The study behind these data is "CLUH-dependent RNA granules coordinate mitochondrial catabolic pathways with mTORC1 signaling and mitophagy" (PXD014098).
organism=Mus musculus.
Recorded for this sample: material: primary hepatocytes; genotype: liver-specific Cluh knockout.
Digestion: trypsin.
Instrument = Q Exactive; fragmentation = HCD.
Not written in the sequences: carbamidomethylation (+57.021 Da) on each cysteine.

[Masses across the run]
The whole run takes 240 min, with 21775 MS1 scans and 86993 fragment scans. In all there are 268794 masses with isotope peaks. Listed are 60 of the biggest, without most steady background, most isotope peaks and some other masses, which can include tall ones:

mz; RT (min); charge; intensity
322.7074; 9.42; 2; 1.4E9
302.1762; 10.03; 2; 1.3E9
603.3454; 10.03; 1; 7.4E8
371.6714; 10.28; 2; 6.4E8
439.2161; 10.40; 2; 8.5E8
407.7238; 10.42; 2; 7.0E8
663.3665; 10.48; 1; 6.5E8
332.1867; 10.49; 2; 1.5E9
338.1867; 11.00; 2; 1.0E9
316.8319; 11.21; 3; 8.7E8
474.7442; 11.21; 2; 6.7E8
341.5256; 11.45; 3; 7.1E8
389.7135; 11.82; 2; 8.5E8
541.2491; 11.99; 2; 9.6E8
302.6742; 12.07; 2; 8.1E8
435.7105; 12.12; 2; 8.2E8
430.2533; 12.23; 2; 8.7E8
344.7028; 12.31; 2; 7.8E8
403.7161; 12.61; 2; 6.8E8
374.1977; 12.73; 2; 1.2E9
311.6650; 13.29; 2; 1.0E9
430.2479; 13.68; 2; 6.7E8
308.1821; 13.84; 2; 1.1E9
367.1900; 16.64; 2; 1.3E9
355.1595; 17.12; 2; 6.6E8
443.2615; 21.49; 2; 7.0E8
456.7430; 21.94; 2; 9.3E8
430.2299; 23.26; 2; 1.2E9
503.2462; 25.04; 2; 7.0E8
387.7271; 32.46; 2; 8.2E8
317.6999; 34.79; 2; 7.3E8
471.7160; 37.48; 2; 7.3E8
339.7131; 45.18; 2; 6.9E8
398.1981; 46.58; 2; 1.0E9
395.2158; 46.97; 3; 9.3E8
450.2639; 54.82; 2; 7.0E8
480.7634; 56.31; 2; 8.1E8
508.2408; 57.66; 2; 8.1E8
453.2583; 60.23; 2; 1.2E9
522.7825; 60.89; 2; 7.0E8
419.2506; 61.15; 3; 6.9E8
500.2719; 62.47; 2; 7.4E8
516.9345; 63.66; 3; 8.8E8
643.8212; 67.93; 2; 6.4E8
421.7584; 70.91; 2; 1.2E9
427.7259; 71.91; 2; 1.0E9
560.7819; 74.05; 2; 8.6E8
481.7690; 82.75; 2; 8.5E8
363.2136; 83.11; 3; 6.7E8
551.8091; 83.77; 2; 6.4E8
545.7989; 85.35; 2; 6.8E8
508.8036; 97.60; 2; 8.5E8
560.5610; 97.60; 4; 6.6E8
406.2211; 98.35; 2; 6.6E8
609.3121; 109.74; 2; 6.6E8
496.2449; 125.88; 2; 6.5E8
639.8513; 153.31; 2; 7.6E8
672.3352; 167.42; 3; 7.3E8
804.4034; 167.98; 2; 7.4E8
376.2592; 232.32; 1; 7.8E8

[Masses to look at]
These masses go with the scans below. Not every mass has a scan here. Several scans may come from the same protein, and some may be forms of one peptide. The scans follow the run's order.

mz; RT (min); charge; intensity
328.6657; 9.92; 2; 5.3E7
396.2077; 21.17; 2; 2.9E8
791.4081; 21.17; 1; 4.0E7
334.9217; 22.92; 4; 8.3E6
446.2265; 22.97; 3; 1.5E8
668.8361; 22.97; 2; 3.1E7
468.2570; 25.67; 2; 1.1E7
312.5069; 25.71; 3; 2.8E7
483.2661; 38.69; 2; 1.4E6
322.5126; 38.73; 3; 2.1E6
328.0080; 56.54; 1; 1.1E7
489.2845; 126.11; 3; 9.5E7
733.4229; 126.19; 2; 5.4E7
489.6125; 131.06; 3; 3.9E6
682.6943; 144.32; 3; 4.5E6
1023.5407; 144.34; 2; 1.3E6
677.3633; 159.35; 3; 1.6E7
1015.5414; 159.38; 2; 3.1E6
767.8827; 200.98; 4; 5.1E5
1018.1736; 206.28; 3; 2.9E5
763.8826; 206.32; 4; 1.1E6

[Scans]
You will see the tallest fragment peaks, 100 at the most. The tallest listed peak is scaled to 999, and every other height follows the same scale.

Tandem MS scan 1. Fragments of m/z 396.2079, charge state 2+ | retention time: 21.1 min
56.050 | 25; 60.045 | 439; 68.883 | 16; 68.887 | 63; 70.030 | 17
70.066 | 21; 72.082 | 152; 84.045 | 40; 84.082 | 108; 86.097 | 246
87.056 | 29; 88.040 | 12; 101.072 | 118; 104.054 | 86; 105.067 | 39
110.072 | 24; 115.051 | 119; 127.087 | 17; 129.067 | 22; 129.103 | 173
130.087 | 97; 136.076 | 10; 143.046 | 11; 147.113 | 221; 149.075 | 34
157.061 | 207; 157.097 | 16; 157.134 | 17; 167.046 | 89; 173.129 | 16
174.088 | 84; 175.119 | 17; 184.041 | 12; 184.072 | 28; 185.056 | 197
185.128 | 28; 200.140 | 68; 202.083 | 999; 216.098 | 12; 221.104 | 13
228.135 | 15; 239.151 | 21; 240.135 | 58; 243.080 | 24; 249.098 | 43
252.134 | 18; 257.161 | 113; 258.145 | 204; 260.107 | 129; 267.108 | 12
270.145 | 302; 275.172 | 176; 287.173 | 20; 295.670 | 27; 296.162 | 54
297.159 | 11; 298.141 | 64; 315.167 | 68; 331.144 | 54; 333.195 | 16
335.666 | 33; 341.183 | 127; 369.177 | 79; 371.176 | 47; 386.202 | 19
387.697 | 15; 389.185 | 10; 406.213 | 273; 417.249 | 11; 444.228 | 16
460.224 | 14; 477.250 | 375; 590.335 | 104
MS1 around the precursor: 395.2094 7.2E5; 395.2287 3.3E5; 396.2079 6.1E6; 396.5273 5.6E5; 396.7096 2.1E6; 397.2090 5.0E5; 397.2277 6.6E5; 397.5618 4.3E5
Matches: {"SNIAMQK": 0.99}
Protein: Glycine N-acyltransferase (Glyat, Q91XE0)
What each peak is:
a1: 60.045
Q-NH3 immonium: 84.045
K-NH3 immonium: 84.082
L/I immonium: 86.097
N immonium: 87.056
Q immonium: 101.072
M immonium: 104.054
y1-H2O: 129.103
y1-NH3: 130.087
y1: 147.113
int. IA-CO: 157.134
a2: 174.088
b2-H2O: 184.072
b2-NH3: 185.056
int. IA: 185.128
int. NI-CO: 200.140
b2: 202.083
int. NI: 228.135
y2-H2O: 257.161
y2-NH3: 258.145
int. MQ: 260.107
y2: 275.172
a3: 287.173
y5 2+: 295.670
b3-H2O: 297.159
b3-NH3: 298.141
b3: 315.167
int. AMQ: 331.144
b4-NH3: 369.177
b4: 386.202
precursor-NH3 2+: 387.697
y3-NH3: 389.185
y3: 406.213
int. IAMQ: 444.228
y4-NH3: 460.224
y4: 477.250
y5: 590.335

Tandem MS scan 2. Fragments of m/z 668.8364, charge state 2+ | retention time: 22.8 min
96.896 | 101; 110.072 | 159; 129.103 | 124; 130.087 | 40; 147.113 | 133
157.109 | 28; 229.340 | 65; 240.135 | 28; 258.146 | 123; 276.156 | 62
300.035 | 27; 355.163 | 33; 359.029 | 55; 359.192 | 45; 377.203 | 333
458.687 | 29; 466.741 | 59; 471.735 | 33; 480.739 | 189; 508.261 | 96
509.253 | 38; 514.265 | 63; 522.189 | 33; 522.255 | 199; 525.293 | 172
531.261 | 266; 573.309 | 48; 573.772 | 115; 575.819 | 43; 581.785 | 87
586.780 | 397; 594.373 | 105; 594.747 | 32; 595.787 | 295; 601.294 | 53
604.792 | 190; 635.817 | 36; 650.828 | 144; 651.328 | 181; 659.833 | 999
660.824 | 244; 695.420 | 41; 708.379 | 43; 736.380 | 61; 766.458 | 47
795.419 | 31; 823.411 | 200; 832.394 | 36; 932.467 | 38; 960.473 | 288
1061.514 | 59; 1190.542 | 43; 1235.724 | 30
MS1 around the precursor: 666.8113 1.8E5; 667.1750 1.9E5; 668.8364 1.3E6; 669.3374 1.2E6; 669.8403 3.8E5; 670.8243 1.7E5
Matches: {"RGYPVYSHTEK": 0.99}
Protein: Glycine N-acyltransferase (Glyat, Q91XE0)
What each peak is:
H immonium: 110.072
y1-H2O: 129.103
y1-NH3: 130.087
y1: 147.113
y2-H2O: 258.146
y2: 276.156
y3-H2O: 359.192
y3: 377.203
b8-H2O 2+: 471.735
b8 2+: 480.739
y4: 514.265
b9-H2O 2+: 522.255
b9 2+: 531.261
b5: 573.309
y10-H2O 2+: 581.785
b10-H2O 2+: 586.780
b10 2+: 595.787
y5: 601.294
precursor-H2O 2+: 659.833
a6: 708.379
b6: 736.380
a7: 795.419
b7: 823.411
b8: 960.473
b9: 1061.514
b10: 1190.542

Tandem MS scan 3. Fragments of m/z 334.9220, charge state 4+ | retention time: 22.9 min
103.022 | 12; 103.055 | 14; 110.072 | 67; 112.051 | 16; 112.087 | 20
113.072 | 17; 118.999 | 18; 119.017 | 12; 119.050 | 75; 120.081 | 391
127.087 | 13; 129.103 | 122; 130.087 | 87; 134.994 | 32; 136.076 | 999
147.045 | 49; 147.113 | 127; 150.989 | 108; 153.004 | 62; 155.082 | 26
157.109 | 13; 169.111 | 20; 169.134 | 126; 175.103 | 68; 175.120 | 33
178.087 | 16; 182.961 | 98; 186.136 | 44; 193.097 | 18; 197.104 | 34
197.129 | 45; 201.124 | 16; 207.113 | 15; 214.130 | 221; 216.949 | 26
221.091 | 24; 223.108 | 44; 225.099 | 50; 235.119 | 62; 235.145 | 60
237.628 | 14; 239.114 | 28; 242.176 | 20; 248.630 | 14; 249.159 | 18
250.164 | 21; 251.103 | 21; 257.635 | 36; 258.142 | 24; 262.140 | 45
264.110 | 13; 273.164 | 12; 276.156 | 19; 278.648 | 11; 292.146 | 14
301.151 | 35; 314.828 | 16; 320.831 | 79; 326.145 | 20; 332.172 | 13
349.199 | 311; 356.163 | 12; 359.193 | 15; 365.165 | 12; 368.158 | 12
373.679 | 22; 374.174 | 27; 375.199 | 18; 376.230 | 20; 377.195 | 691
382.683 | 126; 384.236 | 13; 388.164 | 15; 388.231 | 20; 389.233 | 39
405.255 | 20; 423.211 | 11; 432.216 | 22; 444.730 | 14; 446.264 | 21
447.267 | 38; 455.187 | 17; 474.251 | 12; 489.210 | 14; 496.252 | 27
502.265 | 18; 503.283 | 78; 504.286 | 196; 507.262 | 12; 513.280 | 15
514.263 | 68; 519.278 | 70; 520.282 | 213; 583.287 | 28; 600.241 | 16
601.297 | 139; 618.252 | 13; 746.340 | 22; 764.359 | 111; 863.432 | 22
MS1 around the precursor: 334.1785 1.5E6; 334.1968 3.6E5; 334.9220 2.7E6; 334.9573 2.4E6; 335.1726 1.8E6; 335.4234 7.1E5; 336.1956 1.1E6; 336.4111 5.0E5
Same neutral mass as scan 2, in a different charge state and at about the same time. Recurring here: that scan's y1, y2, y4 and y5.
Matches: {"RGYPVYSHTEK": 0.99}
Protein: Glycine N-acyltransferase (Glyat, Q91XE0)
What each peak is:
H immonium: 110.072
R-NH3 immonium: 112.087
y1-H2O: 129.103
y1-NH3: 130.087
Y immonium: 136.076
y1: 147.113
int. PV-CO: 169.134
a2: 186.136
int. GY-CO: 193.097
b2-NH3: 197.104
int. PV: 197.129
b2: 214.130
int. GY: 221.091
int. YS-CO: 223.108
int. SH: 225.099
b4 2+: 237.628
int. HT: 239.114
y4-H2O 2+: 248.630
int. YS: 251.103
y4 2+: 257.635
y2-H2O: 258.142
y2: 276.156
b5-NH3 2+: 278.648
y5-H2O 2+: 292.146
y5 2+: 301.151
b8 3+: 320.831
int. SHT: 326.145
a3: 349.199
y3-H2O: 359.193
int. HTE: 368.158
y6-H2O 2+: 373.679
y6-NH3 2+: 374.174
b3: 377.195
y6 2+: 382.683
int. YSH: 388.164
y7-H2O 2+: 423.211
y7 2+: 432.216
int. SHTE: 455.187
b4: 474.251
int. YSHT: 489.210
y4-H2O: 496.252
y4: 514.263
y5-H2O: 583.287
y5: 601.297
y6: 764.359
y7: 863.432

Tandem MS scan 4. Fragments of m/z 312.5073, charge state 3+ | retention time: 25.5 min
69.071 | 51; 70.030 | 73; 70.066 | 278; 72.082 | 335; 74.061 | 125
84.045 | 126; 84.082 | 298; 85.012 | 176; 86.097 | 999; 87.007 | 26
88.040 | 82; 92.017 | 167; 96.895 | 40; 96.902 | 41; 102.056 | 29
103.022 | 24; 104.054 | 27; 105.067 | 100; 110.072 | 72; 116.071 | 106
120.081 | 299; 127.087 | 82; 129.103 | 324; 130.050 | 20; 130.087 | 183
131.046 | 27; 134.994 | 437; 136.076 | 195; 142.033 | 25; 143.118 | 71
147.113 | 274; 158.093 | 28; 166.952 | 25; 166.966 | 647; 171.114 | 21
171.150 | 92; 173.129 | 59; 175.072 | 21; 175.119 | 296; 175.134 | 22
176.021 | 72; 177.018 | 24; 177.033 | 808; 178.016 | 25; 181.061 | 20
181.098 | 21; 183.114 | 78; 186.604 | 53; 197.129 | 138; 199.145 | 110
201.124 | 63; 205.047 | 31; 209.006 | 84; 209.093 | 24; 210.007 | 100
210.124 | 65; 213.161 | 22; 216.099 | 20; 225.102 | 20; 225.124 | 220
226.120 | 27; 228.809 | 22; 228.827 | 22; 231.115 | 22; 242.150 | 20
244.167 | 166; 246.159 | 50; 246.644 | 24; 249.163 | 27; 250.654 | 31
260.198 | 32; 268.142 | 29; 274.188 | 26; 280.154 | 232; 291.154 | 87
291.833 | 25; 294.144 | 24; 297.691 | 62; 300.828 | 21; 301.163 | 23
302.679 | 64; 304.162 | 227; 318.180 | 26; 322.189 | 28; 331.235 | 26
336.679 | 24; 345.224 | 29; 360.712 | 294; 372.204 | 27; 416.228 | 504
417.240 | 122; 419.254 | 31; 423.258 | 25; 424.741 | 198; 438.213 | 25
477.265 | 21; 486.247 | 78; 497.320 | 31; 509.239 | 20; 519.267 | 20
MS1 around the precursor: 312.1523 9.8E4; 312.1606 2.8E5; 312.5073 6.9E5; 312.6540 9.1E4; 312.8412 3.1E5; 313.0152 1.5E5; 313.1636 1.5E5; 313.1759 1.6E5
Matches: {"SQRFIER": 0.99}
Protein: Glycine N-acyltransferase (Glyat, Q91XE0)
What each peak is:
E-H2O immonium: 84.045
L/I immonium: 86.097
E immonium: 102.056
F immonium: 120.081
y1-NH3: 158.093
y1: 175.119
b3 2+: 186.604
b2: 216.099
y2: 304.162
y5 2+: 360.712
b3: 372.204
y6-NH3 2+: 416.228
y6 2+: 424.741
b4: 519.267

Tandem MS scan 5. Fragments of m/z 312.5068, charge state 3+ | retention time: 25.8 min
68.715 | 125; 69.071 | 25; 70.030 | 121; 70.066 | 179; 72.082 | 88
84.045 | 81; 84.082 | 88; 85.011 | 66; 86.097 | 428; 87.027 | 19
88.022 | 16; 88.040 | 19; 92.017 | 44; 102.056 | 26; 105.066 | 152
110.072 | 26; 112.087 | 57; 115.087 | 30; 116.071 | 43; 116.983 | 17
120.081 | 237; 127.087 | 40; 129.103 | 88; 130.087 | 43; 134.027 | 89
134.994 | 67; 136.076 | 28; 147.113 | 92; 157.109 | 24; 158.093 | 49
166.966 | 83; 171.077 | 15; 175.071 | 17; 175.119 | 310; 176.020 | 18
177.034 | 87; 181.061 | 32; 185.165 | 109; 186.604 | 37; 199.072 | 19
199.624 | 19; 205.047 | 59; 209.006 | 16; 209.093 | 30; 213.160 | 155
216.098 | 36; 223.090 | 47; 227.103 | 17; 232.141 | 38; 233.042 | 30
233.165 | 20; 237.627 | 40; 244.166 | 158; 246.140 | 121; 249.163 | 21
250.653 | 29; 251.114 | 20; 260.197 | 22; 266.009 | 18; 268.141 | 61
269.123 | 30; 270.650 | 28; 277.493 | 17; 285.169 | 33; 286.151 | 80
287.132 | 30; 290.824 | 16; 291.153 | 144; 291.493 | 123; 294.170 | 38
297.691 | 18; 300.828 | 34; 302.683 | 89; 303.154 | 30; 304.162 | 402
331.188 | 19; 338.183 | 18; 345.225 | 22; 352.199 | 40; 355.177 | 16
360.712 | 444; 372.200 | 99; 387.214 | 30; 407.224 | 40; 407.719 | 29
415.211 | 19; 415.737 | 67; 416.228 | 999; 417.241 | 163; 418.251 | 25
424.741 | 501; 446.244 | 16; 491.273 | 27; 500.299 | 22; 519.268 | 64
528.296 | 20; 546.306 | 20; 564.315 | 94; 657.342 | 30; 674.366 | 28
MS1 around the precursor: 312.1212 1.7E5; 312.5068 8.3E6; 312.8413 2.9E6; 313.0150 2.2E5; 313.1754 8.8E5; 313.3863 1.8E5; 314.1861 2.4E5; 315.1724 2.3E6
Same precursor as scan 4 and at about the same time. Shared peaks include scan 4's b2, b3, b3 2+, b4, y1, y2, y5 2+ and y6 2+.
Matches: {"SQRFIER": 0.99}
Protein: Glycine N-acyltransferase (Glyat, Q91XE0)
What each peak is:
E-H2O immonium: 84.045
L/I immonium: 86.097
E immonium: 102.056
R-NH3 immonium: 112.087
F immonium: 120.081
y1-H2O: 157.109
y1-NH3: 158.093
y1: 175.119
b3 2+: 186.604
b2-NH3: 199.072
b2: 216.098
int. QR: 285.169
y2-H2O: 286.151
y2: 304.162
y5-NH3 2+: 352.199
b3-NH3: 355.177
y5 2+: 360.712
b3: 372.200
y6-H2O 2+: 415.737
y6-NH3 2+: 416.228
y6 2+: 424.741
a4: 491.273
b4: 519.268
y4-H2O: 546.306
y4: 564.315

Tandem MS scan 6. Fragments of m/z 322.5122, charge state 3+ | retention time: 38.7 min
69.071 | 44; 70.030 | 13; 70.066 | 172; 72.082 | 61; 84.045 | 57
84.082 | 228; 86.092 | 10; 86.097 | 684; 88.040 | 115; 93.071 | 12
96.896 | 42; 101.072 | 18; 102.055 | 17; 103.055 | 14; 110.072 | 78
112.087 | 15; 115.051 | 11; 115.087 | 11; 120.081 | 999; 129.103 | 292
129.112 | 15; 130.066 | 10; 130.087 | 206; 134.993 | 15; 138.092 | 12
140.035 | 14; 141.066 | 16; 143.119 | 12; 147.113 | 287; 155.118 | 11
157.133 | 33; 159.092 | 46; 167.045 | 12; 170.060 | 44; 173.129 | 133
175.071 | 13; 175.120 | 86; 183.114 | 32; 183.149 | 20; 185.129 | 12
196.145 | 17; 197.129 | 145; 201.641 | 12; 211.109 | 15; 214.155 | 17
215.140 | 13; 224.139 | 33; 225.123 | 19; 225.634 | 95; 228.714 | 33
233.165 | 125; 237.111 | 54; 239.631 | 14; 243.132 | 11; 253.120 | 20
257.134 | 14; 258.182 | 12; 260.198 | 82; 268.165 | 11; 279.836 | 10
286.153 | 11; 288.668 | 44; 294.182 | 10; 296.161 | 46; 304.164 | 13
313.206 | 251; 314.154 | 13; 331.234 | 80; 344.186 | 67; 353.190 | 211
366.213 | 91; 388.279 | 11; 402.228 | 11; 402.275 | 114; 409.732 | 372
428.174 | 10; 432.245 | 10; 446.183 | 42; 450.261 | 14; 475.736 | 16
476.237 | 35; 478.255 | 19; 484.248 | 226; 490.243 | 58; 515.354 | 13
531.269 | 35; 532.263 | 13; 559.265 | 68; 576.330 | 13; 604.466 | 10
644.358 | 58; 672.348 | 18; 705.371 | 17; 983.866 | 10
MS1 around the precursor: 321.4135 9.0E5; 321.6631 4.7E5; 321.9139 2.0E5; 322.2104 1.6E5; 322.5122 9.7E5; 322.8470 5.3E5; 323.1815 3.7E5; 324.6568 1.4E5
Matches: {"FIERCIK": 0.85}
Protein: Glycine N-acyltransferase (Glyat, Q91XE0)
What each peak is:
E-H2O immonium: 84.045
K-NH3 immonium: 84.082
L/I immonium: 86.097
E immonium: 102.055
R-NH3 immonium: 112.087
F immonium: 120.081
y1-H2O: 129.103
y1-NH3: 130.087
y1: 147.113
a2: 233.165
y2: 260.198
int. ER: 286.153
y4 2+: 288.668
y5-H2O 2+: 344.186
y5 2+: 353.190
y6 2+: 409.732
int. ERC-H2O: 428.174
int. ERC: 446.183
int. IERC: 559.265
y4: 576.330
y5: 705.371

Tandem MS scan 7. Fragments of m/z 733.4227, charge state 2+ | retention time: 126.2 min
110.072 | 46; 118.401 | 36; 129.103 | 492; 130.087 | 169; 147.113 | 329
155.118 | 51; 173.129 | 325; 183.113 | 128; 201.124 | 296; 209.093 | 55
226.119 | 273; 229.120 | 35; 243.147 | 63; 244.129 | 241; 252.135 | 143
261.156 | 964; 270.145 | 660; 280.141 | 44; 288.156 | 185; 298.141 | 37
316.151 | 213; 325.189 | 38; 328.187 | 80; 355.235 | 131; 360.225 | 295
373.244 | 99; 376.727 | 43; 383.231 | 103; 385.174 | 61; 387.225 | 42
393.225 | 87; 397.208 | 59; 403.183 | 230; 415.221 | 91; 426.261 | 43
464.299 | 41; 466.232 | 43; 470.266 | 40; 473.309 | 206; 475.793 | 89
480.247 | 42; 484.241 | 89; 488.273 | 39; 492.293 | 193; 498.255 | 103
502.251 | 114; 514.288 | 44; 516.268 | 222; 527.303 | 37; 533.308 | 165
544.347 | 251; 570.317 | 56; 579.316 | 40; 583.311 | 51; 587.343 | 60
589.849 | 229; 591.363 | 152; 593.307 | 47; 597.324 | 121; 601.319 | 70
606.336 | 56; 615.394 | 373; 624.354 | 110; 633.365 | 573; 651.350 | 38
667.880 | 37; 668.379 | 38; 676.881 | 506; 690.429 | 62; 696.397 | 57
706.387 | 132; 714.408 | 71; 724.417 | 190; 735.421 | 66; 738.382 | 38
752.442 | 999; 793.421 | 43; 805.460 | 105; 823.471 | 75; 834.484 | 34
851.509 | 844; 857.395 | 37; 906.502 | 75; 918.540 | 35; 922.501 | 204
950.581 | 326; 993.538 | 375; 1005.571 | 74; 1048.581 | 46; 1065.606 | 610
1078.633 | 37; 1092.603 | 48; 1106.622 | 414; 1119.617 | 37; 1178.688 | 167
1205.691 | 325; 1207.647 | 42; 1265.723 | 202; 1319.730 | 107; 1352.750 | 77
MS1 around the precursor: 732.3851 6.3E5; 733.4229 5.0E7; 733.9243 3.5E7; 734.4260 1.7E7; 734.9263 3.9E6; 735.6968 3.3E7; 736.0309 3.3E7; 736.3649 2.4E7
Matches: {"LSSLDVVHAALVNK": 0.99}
Protein: Glycine N-acyltransferase (Glyat, Q91XE0)
What each peak is:
H immonium: 110.072
y1-H2O: 129.103
y1-NH3: 130.087
y1: 147.113
a2: 173.129
b2-H2O: 183.113
b2: 201.124
int. LD: 229.120
y2-H2O: 243.147
y2-NH3: 244.129
y2: 261.156
b3-H2O: 270.145
int. HAA: 280.141
b3: 288.156
int. SLD-H2O: 298.141
int. SLD: 316.151
int. LDV: 328.187
int. AALV: 355.235
y3: 360.225
y7 2+: 376.727
b4-H2O: 383.231
int. HAAL: 393.225
int. SSLD: 403.183
int. SLDV: 415.221
y8 2+: 426.261
y4: 473.309
y9 2+: 475.793
b10-H2O 2+: 488.273
b5-H2O: 498.255
b5: 516.268
y10 2+: 533.308
y5: 544.347
y11 2+: 589.849
b6-H2O: 597.324
y12 2+: 633.365
y13-H2O 2+: 667.880
y13-H2O 2+ isotope: 668.379
y13 2+: 676.881
b7-H2O: 696.397
b7: 714.408
precursor-H2O 2+: 724.417
y7-NH3: 735.421
y7: 752.442
y8-NH3: 834.484
y8: 851.509
b9: 922.501
y9: 950.581
b10: 993.538
y10-NH3: 1048.581
y10: 1065.606
a11: 1078.633
b11: 1106.622
y11: 1178.688
b12: 1205.691
y12: 1265.723
b13: 1319.730
y13: 1352.750

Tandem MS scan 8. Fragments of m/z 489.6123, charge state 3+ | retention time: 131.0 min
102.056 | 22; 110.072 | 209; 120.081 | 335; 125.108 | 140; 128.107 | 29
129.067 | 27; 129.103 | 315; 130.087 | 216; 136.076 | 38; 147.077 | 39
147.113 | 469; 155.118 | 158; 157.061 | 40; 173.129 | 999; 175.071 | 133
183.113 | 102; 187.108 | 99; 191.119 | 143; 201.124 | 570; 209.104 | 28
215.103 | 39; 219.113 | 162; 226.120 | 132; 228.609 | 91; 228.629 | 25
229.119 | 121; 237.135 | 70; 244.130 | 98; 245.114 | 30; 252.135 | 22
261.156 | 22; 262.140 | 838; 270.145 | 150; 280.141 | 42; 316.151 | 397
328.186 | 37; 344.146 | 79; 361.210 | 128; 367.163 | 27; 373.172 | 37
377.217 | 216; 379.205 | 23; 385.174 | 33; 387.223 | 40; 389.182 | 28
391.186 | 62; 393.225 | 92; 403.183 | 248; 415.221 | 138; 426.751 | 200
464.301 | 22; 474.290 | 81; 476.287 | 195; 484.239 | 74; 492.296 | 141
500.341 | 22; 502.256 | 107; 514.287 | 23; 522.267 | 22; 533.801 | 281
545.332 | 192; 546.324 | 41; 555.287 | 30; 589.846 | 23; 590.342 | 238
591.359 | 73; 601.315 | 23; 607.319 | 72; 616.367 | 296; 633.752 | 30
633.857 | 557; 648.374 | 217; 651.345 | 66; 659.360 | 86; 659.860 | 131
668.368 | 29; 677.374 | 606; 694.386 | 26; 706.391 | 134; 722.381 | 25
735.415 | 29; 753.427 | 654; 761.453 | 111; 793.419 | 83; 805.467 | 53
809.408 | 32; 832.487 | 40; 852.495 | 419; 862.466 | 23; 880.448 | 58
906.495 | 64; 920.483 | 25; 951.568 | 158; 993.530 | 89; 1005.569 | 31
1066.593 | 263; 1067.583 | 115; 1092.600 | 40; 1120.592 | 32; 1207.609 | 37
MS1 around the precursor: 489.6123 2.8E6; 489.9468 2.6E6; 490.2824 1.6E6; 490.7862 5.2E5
Relative to scan 7, the neutral mass is about 0.98 Da heavier. Recurring here: scan 7's b2, b10 and y1. Shifted by that mass: that scan's y2 to 262.140, y3 to 361.210, y4 to 474.290, y5 to 545.332, y7 to 753.427.
Matches: {"LSSLDVVHAALVN[Deamidated]K": 0.99}
Protein: Glycine N-acyltransferase (Glyat, Q91XE0)
What each peak is:
H immonium: 110.072
y1-H2O: 129.103
y1-NH3: 130.087
int. SS-CO: 147.077
y1: 147.113
int. SS-H2O: 157.061
a2: 173.129
int. SS: 175.071
b2-H2O: 183.113
int. DV-CO: 187.108
b2: 201.124
int. HA: 209.104
int. DV: 215.103
int. LD: 229.119
int. VH: 237.135
y2-H2O: 244.130
y2-NH3: 245.114
y2: 262.140
b3-H2O: 270.145
int. HAA: 280.141
int. SLD: 316.151
int. LDV: 328.186
y3: 361.210
y7 2+: 377.217
int. HAAL: 393.225
int. SSLD: 403.183
int. SLDV: 415.221
y8 2+: 426.751
y4: 474.290
y9 2+: 476.287
y10 2+: 533.801
y5: 545.332
y11 2+: 590.342
y6: 616.367
y12 2+: 633.857
y13-H2O 2+: 668.368
y13 2+: 677.374
y7: 753.427
y8: 852.495
y9: 951.568
b10: 993.530
y10: 1066.593

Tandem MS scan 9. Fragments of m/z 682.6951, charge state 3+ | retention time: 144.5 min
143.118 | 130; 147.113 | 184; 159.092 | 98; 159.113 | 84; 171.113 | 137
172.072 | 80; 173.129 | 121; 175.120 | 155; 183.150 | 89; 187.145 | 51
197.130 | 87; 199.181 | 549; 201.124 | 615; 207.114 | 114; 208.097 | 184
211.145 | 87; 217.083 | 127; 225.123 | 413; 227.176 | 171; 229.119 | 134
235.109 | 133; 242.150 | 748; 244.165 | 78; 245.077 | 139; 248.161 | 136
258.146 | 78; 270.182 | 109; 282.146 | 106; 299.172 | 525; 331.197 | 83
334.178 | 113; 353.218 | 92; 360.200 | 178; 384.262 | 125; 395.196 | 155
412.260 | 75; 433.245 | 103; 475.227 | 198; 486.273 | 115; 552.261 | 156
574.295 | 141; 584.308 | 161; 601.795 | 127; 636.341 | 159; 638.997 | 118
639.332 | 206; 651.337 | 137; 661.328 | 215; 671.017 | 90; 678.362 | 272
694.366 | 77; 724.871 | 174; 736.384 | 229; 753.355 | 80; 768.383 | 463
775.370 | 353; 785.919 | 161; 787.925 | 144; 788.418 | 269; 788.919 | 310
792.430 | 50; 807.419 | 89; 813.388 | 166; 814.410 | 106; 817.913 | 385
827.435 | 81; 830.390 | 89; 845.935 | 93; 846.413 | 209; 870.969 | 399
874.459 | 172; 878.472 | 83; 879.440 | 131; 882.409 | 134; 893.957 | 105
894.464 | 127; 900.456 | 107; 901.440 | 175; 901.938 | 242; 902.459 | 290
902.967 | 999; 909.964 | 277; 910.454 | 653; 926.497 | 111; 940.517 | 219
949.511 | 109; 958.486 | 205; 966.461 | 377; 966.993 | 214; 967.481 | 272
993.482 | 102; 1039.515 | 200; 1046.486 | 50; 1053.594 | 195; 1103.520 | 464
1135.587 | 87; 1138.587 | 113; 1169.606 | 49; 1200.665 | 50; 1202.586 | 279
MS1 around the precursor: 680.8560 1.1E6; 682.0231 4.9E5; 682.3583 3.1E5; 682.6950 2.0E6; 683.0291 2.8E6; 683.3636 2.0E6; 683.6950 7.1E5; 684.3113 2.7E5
Matches: {"LQGLVSFVVHSQDQIM[Oxidation]TK": 0.99}
Protein: Glycine N-acyltransferase (Glyat, Q91XE0)
What each peak is:
y1: 147.113
b2-NH3: 225.123
b2: 242.150
y2: 248.161
int. GLV: 270.182
b3-NH3: 282.146
b3: 299.172
y3-CH4SO: 331.197
int. VSF: 334.178
a4: 384.262
y3: 395.196
b4: 412.260
int. VSFV: 433.245
y8-NH3 2+: 475.227
y9 2+: 552.261
y10 2+: 601.795
y5: 636.341
y11 2+: 651.337
y12 2+: 724.871
y13-CH4SO 2+: 736.384
y13 2+: 768.383
y14-CH4SO 2+: 785.919
y14 2+: 817.913
y16-CH4SO 2+: 870.969
y15 2+: 874.459
y16-H2O 2+: 893.957
y16-NH3 2+: 894.464
y8-CH4SO: 902.459
y16 2+: 902.967
y17-NH3 2+: 958.486
y8: 966.461
y17 2+: 966.993
y9-CH4SO: 1039.515
y9: 1103.520
y10-CH4SO: 1138.587
y10: 1202.586

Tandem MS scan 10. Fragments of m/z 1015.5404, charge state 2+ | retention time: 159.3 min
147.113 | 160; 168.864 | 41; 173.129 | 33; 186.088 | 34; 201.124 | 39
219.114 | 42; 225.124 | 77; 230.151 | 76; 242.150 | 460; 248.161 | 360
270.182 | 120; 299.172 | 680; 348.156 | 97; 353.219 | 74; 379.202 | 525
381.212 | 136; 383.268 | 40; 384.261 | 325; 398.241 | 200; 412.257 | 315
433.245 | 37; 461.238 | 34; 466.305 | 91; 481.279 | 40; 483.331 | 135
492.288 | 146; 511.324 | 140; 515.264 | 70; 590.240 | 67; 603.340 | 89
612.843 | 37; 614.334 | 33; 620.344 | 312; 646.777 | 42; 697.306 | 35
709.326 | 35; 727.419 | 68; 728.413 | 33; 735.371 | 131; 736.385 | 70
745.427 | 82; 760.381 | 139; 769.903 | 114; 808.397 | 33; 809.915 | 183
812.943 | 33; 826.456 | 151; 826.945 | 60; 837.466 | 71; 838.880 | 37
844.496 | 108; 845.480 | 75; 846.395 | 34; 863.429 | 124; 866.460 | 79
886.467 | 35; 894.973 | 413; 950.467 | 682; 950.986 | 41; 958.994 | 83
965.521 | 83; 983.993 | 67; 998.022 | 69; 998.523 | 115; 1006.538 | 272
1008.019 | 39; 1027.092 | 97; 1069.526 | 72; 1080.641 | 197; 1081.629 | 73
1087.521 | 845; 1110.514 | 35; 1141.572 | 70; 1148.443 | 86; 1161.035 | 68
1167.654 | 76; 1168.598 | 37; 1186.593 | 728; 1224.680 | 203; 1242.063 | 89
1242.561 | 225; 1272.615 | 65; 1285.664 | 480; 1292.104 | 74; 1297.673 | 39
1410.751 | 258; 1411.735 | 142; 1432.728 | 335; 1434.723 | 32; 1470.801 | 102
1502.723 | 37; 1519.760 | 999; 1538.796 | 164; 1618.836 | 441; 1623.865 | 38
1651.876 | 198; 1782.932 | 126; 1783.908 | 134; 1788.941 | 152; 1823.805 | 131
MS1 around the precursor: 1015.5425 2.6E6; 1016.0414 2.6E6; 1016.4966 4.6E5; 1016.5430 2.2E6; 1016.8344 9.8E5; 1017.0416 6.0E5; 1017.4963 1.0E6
Compared with scan 9, the neutral mass is about 16.00 Da lighter. Shared peaks include scan 9's b2, b3, b4, y1 and y2. Shifted by that mass: that scan's y3 to 379.202, y5 to 620.344, y8 to 950.467, y9 to 1087.521, y10 to 1186.593.
Matches: {"LQGLVSFVVHSQDQIMTK": 0.99}
Protein: Glycine N-acyltransferase (Glyat, Q91XE0)
What each peak is:
y1: 147.113
int. QG: 186.088
b2-NH3: 225.124
y2-H2O: 230.151
b2: 242.150
y2: 248.161
int. GLV: 270.182
b3: 299.172
y3: 379.202
a4: 384.261
int. QGLV: 398.241
b4: 412.257
int. VSFV: 433.245
a5: 483.331
y4: 492.288
b5: 511.324
y5: 620.344
b7-H2O: 727.419
y6: 735.371
b7: 745.427
y13 2+: 760.381
b14 2+: 769.903
y14 2+: 809.915
b15 2+: 826.456
b8: 844.496
y7-NH3: 846.395
y7: 863.429
y15 2+: 866.460
y16-NH3 2+: 886.467
y16 2+: 894.973
y8: 950.467
y17 2+: 958.994
precursor-H2O 2+: 1006.538
y9-H2O: 1069.526
y9: 1087.521
b11: 1167.654
y10: 1186.593
y11: 1285.664
b13: 1410.751
y12: 1432.728
y13-NH3: 1502.723
y13: 1519.760
b14: 1538.796
y14: 1618.836
b15: 1651.876
b16: 1782.932
y16: 1788.941

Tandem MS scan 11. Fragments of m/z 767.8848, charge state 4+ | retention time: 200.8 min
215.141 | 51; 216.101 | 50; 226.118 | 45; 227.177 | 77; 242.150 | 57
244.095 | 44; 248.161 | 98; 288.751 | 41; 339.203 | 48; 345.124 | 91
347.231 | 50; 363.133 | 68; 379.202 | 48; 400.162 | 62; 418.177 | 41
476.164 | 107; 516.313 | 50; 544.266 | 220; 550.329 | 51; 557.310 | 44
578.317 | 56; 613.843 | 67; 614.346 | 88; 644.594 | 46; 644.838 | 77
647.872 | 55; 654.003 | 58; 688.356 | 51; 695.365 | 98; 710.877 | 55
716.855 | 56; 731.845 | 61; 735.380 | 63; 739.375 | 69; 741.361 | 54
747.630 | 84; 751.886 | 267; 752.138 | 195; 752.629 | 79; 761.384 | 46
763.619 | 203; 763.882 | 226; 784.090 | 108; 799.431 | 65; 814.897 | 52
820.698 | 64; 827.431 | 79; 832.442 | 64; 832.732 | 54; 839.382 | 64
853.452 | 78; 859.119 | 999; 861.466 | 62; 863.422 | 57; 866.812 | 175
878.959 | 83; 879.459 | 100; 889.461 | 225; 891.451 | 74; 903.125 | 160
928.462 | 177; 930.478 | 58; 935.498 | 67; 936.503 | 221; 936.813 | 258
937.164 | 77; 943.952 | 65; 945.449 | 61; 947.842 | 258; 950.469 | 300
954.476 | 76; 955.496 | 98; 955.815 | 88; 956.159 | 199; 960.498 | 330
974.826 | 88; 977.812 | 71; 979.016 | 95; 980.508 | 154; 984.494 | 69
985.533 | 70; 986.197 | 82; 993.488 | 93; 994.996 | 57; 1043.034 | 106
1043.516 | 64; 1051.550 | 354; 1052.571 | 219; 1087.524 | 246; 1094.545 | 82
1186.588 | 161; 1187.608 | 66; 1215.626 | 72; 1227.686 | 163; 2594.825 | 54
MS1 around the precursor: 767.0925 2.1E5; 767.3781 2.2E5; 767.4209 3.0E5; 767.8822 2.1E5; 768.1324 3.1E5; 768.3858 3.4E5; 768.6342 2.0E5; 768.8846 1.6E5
Relative to scan 10, this peptide measures about 1038.44 Da heavier. The peaks in common include scan 10's y2, y3, y6, y7, y8, y9 and y10.
Matches: {"M[Oxidation]GGTMPEYRLQGLVSFVVHSQDQIMTK": 0.85}
Protein: Glycine N-acyltransferase (Glyat, Q91XE0)
What each peak is:
y2: 248.161
b4-H2O: 345.124
b4: 363.133
y3: 379.202
b5-H2O: 476.164
y9 2+: 544.266
y12 2+: 716.855
y6: 735.380
precursor-CH4SO 4+: 751.886
precursor-CH4SO 4+ isotope: 752.138
precursor-NH3 4+: 763.619
y22 3+: 859.119
y7: 863.422
y8: 950.469
y25 3+: 955.496
y9: 1087.524
b20-H2O 2+: 1094.545
y10: 1186.588

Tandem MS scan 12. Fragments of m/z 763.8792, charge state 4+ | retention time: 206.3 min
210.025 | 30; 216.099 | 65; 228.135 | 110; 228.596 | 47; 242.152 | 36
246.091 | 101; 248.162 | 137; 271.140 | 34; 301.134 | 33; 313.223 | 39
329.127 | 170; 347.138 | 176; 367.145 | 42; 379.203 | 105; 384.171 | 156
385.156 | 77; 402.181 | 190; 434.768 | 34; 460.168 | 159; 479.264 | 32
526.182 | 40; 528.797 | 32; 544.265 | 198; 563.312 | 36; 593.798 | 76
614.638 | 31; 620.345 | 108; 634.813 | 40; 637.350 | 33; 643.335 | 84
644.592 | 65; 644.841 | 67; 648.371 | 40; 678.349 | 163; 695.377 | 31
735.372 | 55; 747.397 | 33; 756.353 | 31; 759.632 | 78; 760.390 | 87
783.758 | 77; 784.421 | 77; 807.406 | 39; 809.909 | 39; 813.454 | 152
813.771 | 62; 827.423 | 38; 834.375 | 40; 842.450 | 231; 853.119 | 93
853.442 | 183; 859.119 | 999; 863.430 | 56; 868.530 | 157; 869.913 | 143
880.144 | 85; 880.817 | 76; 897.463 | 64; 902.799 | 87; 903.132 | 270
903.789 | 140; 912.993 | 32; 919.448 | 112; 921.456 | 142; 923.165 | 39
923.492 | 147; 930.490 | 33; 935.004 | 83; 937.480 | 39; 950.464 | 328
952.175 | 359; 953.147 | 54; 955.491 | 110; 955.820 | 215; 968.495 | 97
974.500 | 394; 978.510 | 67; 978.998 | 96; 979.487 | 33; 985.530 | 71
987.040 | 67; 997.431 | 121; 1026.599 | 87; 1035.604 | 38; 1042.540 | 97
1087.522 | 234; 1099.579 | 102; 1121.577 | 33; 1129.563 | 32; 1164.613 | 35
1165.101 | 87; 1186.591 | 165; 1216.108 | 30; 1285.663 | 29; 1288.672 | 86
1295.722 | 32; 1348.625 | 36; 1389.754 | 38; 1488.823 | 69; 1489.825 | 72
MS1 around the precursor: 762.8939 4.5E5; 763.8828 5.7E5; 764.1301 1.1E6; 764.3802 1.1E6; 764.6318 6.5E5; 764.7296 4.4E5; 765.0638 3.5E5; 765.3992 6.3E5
Against scan 11, the neutral mass is about 16.02 Da lighter. The peaks in common include that scan's y6, y7, y8, y9, y9 2+, y10, y22 3+ and y25 3+.
Matches: {"MGGTMPEYRLQGLVSFVVHSQDQIMTK": 0.99}
Protein: Glycine N-acyltransferase (Glyat, Q91XE0)
What each peak is:
int. SQ: 216.099
int. LQ: 242.152
b3: 246.091
y2: 248.162
b4-H2O: 329.127
b4: 347.138
y3: 379.203
b5-H2O: 460.168
y9 2+: 544.265
y10 2+: 593.798
y5: 620.345
y11 2+: 643.335
y6: 735.372
precursor-NH3 4+: 759.632
y13 2+: 760.390
y20 3+: 783.758
y22 3+: 859.119
y7: 863.430
y23 3+: 902.799
y23 3+ isotope: 903.132
y8: 950.464
y25 3+: 955.491
y25 3+ isotope: 955.820
y26 3+: 974.500
y9: 1087.522
y10: 1186.591
y11: 1285.663

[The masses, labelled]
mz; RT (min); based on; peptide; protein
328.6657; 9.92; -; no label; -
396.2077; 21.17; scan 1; SNIAMQK; Glyat
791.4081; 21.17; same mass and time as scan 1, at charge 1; SNIAMQK; Glyat
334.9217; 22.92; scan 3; RGYPVYSHTEK; Glyat
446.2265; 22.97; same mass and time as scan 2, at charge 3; RGYPVYSHTEK; Glyat
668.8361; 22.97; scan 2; RGYPVYSHTEK; Glyat
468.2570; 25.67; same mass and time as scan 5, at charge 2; SQRFIER; Glyat
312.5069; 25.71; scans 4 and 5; SQRFIER; Glyat
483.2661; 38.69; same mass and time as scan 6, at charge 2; FIERCIK; Glyat
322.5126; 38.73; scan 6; FIERCIK; Glyat
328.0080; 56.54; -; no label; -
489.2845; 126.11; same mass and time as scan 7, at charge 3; LSSLDVVHAALVNK; Glyat
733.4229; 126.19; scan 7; LSSLDVVHAALVNK; Glyat
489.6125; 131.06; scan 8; LSSLDVVHAALVN[Deamidated]K; Glyat
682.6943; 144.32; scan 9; LQGLVSFVVHSQDQIM[Oxidation]TK; Glyat
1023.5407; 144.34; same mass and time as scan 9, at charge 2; LQGLVSFVVHSQDQIM[Oxidation]TK; Glyat
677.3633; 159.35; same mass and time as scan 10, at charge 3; LQGLVSFVVHSQDQIMTK; Glyat
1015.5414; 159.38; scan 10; LQGLVSFVVHSQDQIMTK; Glyat
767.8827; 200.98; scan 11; M[Oxidation]GGTMPEYRLQGLVSFVVHSQDQIMTK; Glyat
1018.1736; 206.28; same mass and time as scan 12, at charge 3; MGGTMPEYRLQGLVSFVVHSQDQIMTK; Glyat
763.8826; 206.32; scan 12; MGGTMPEYRLQGLVSFVVHSQDQIMTK; Glyat

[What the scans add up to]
- Scans 1, 2, 3, 4, 5, 6, 7, 8, 9, 10, 11 and 12: 7 peptides of Glycine N-acyltransferase (Glyat, Q91XE0). These scans cover residues 170-183, 193-202 and 230-274 of its 296 residues.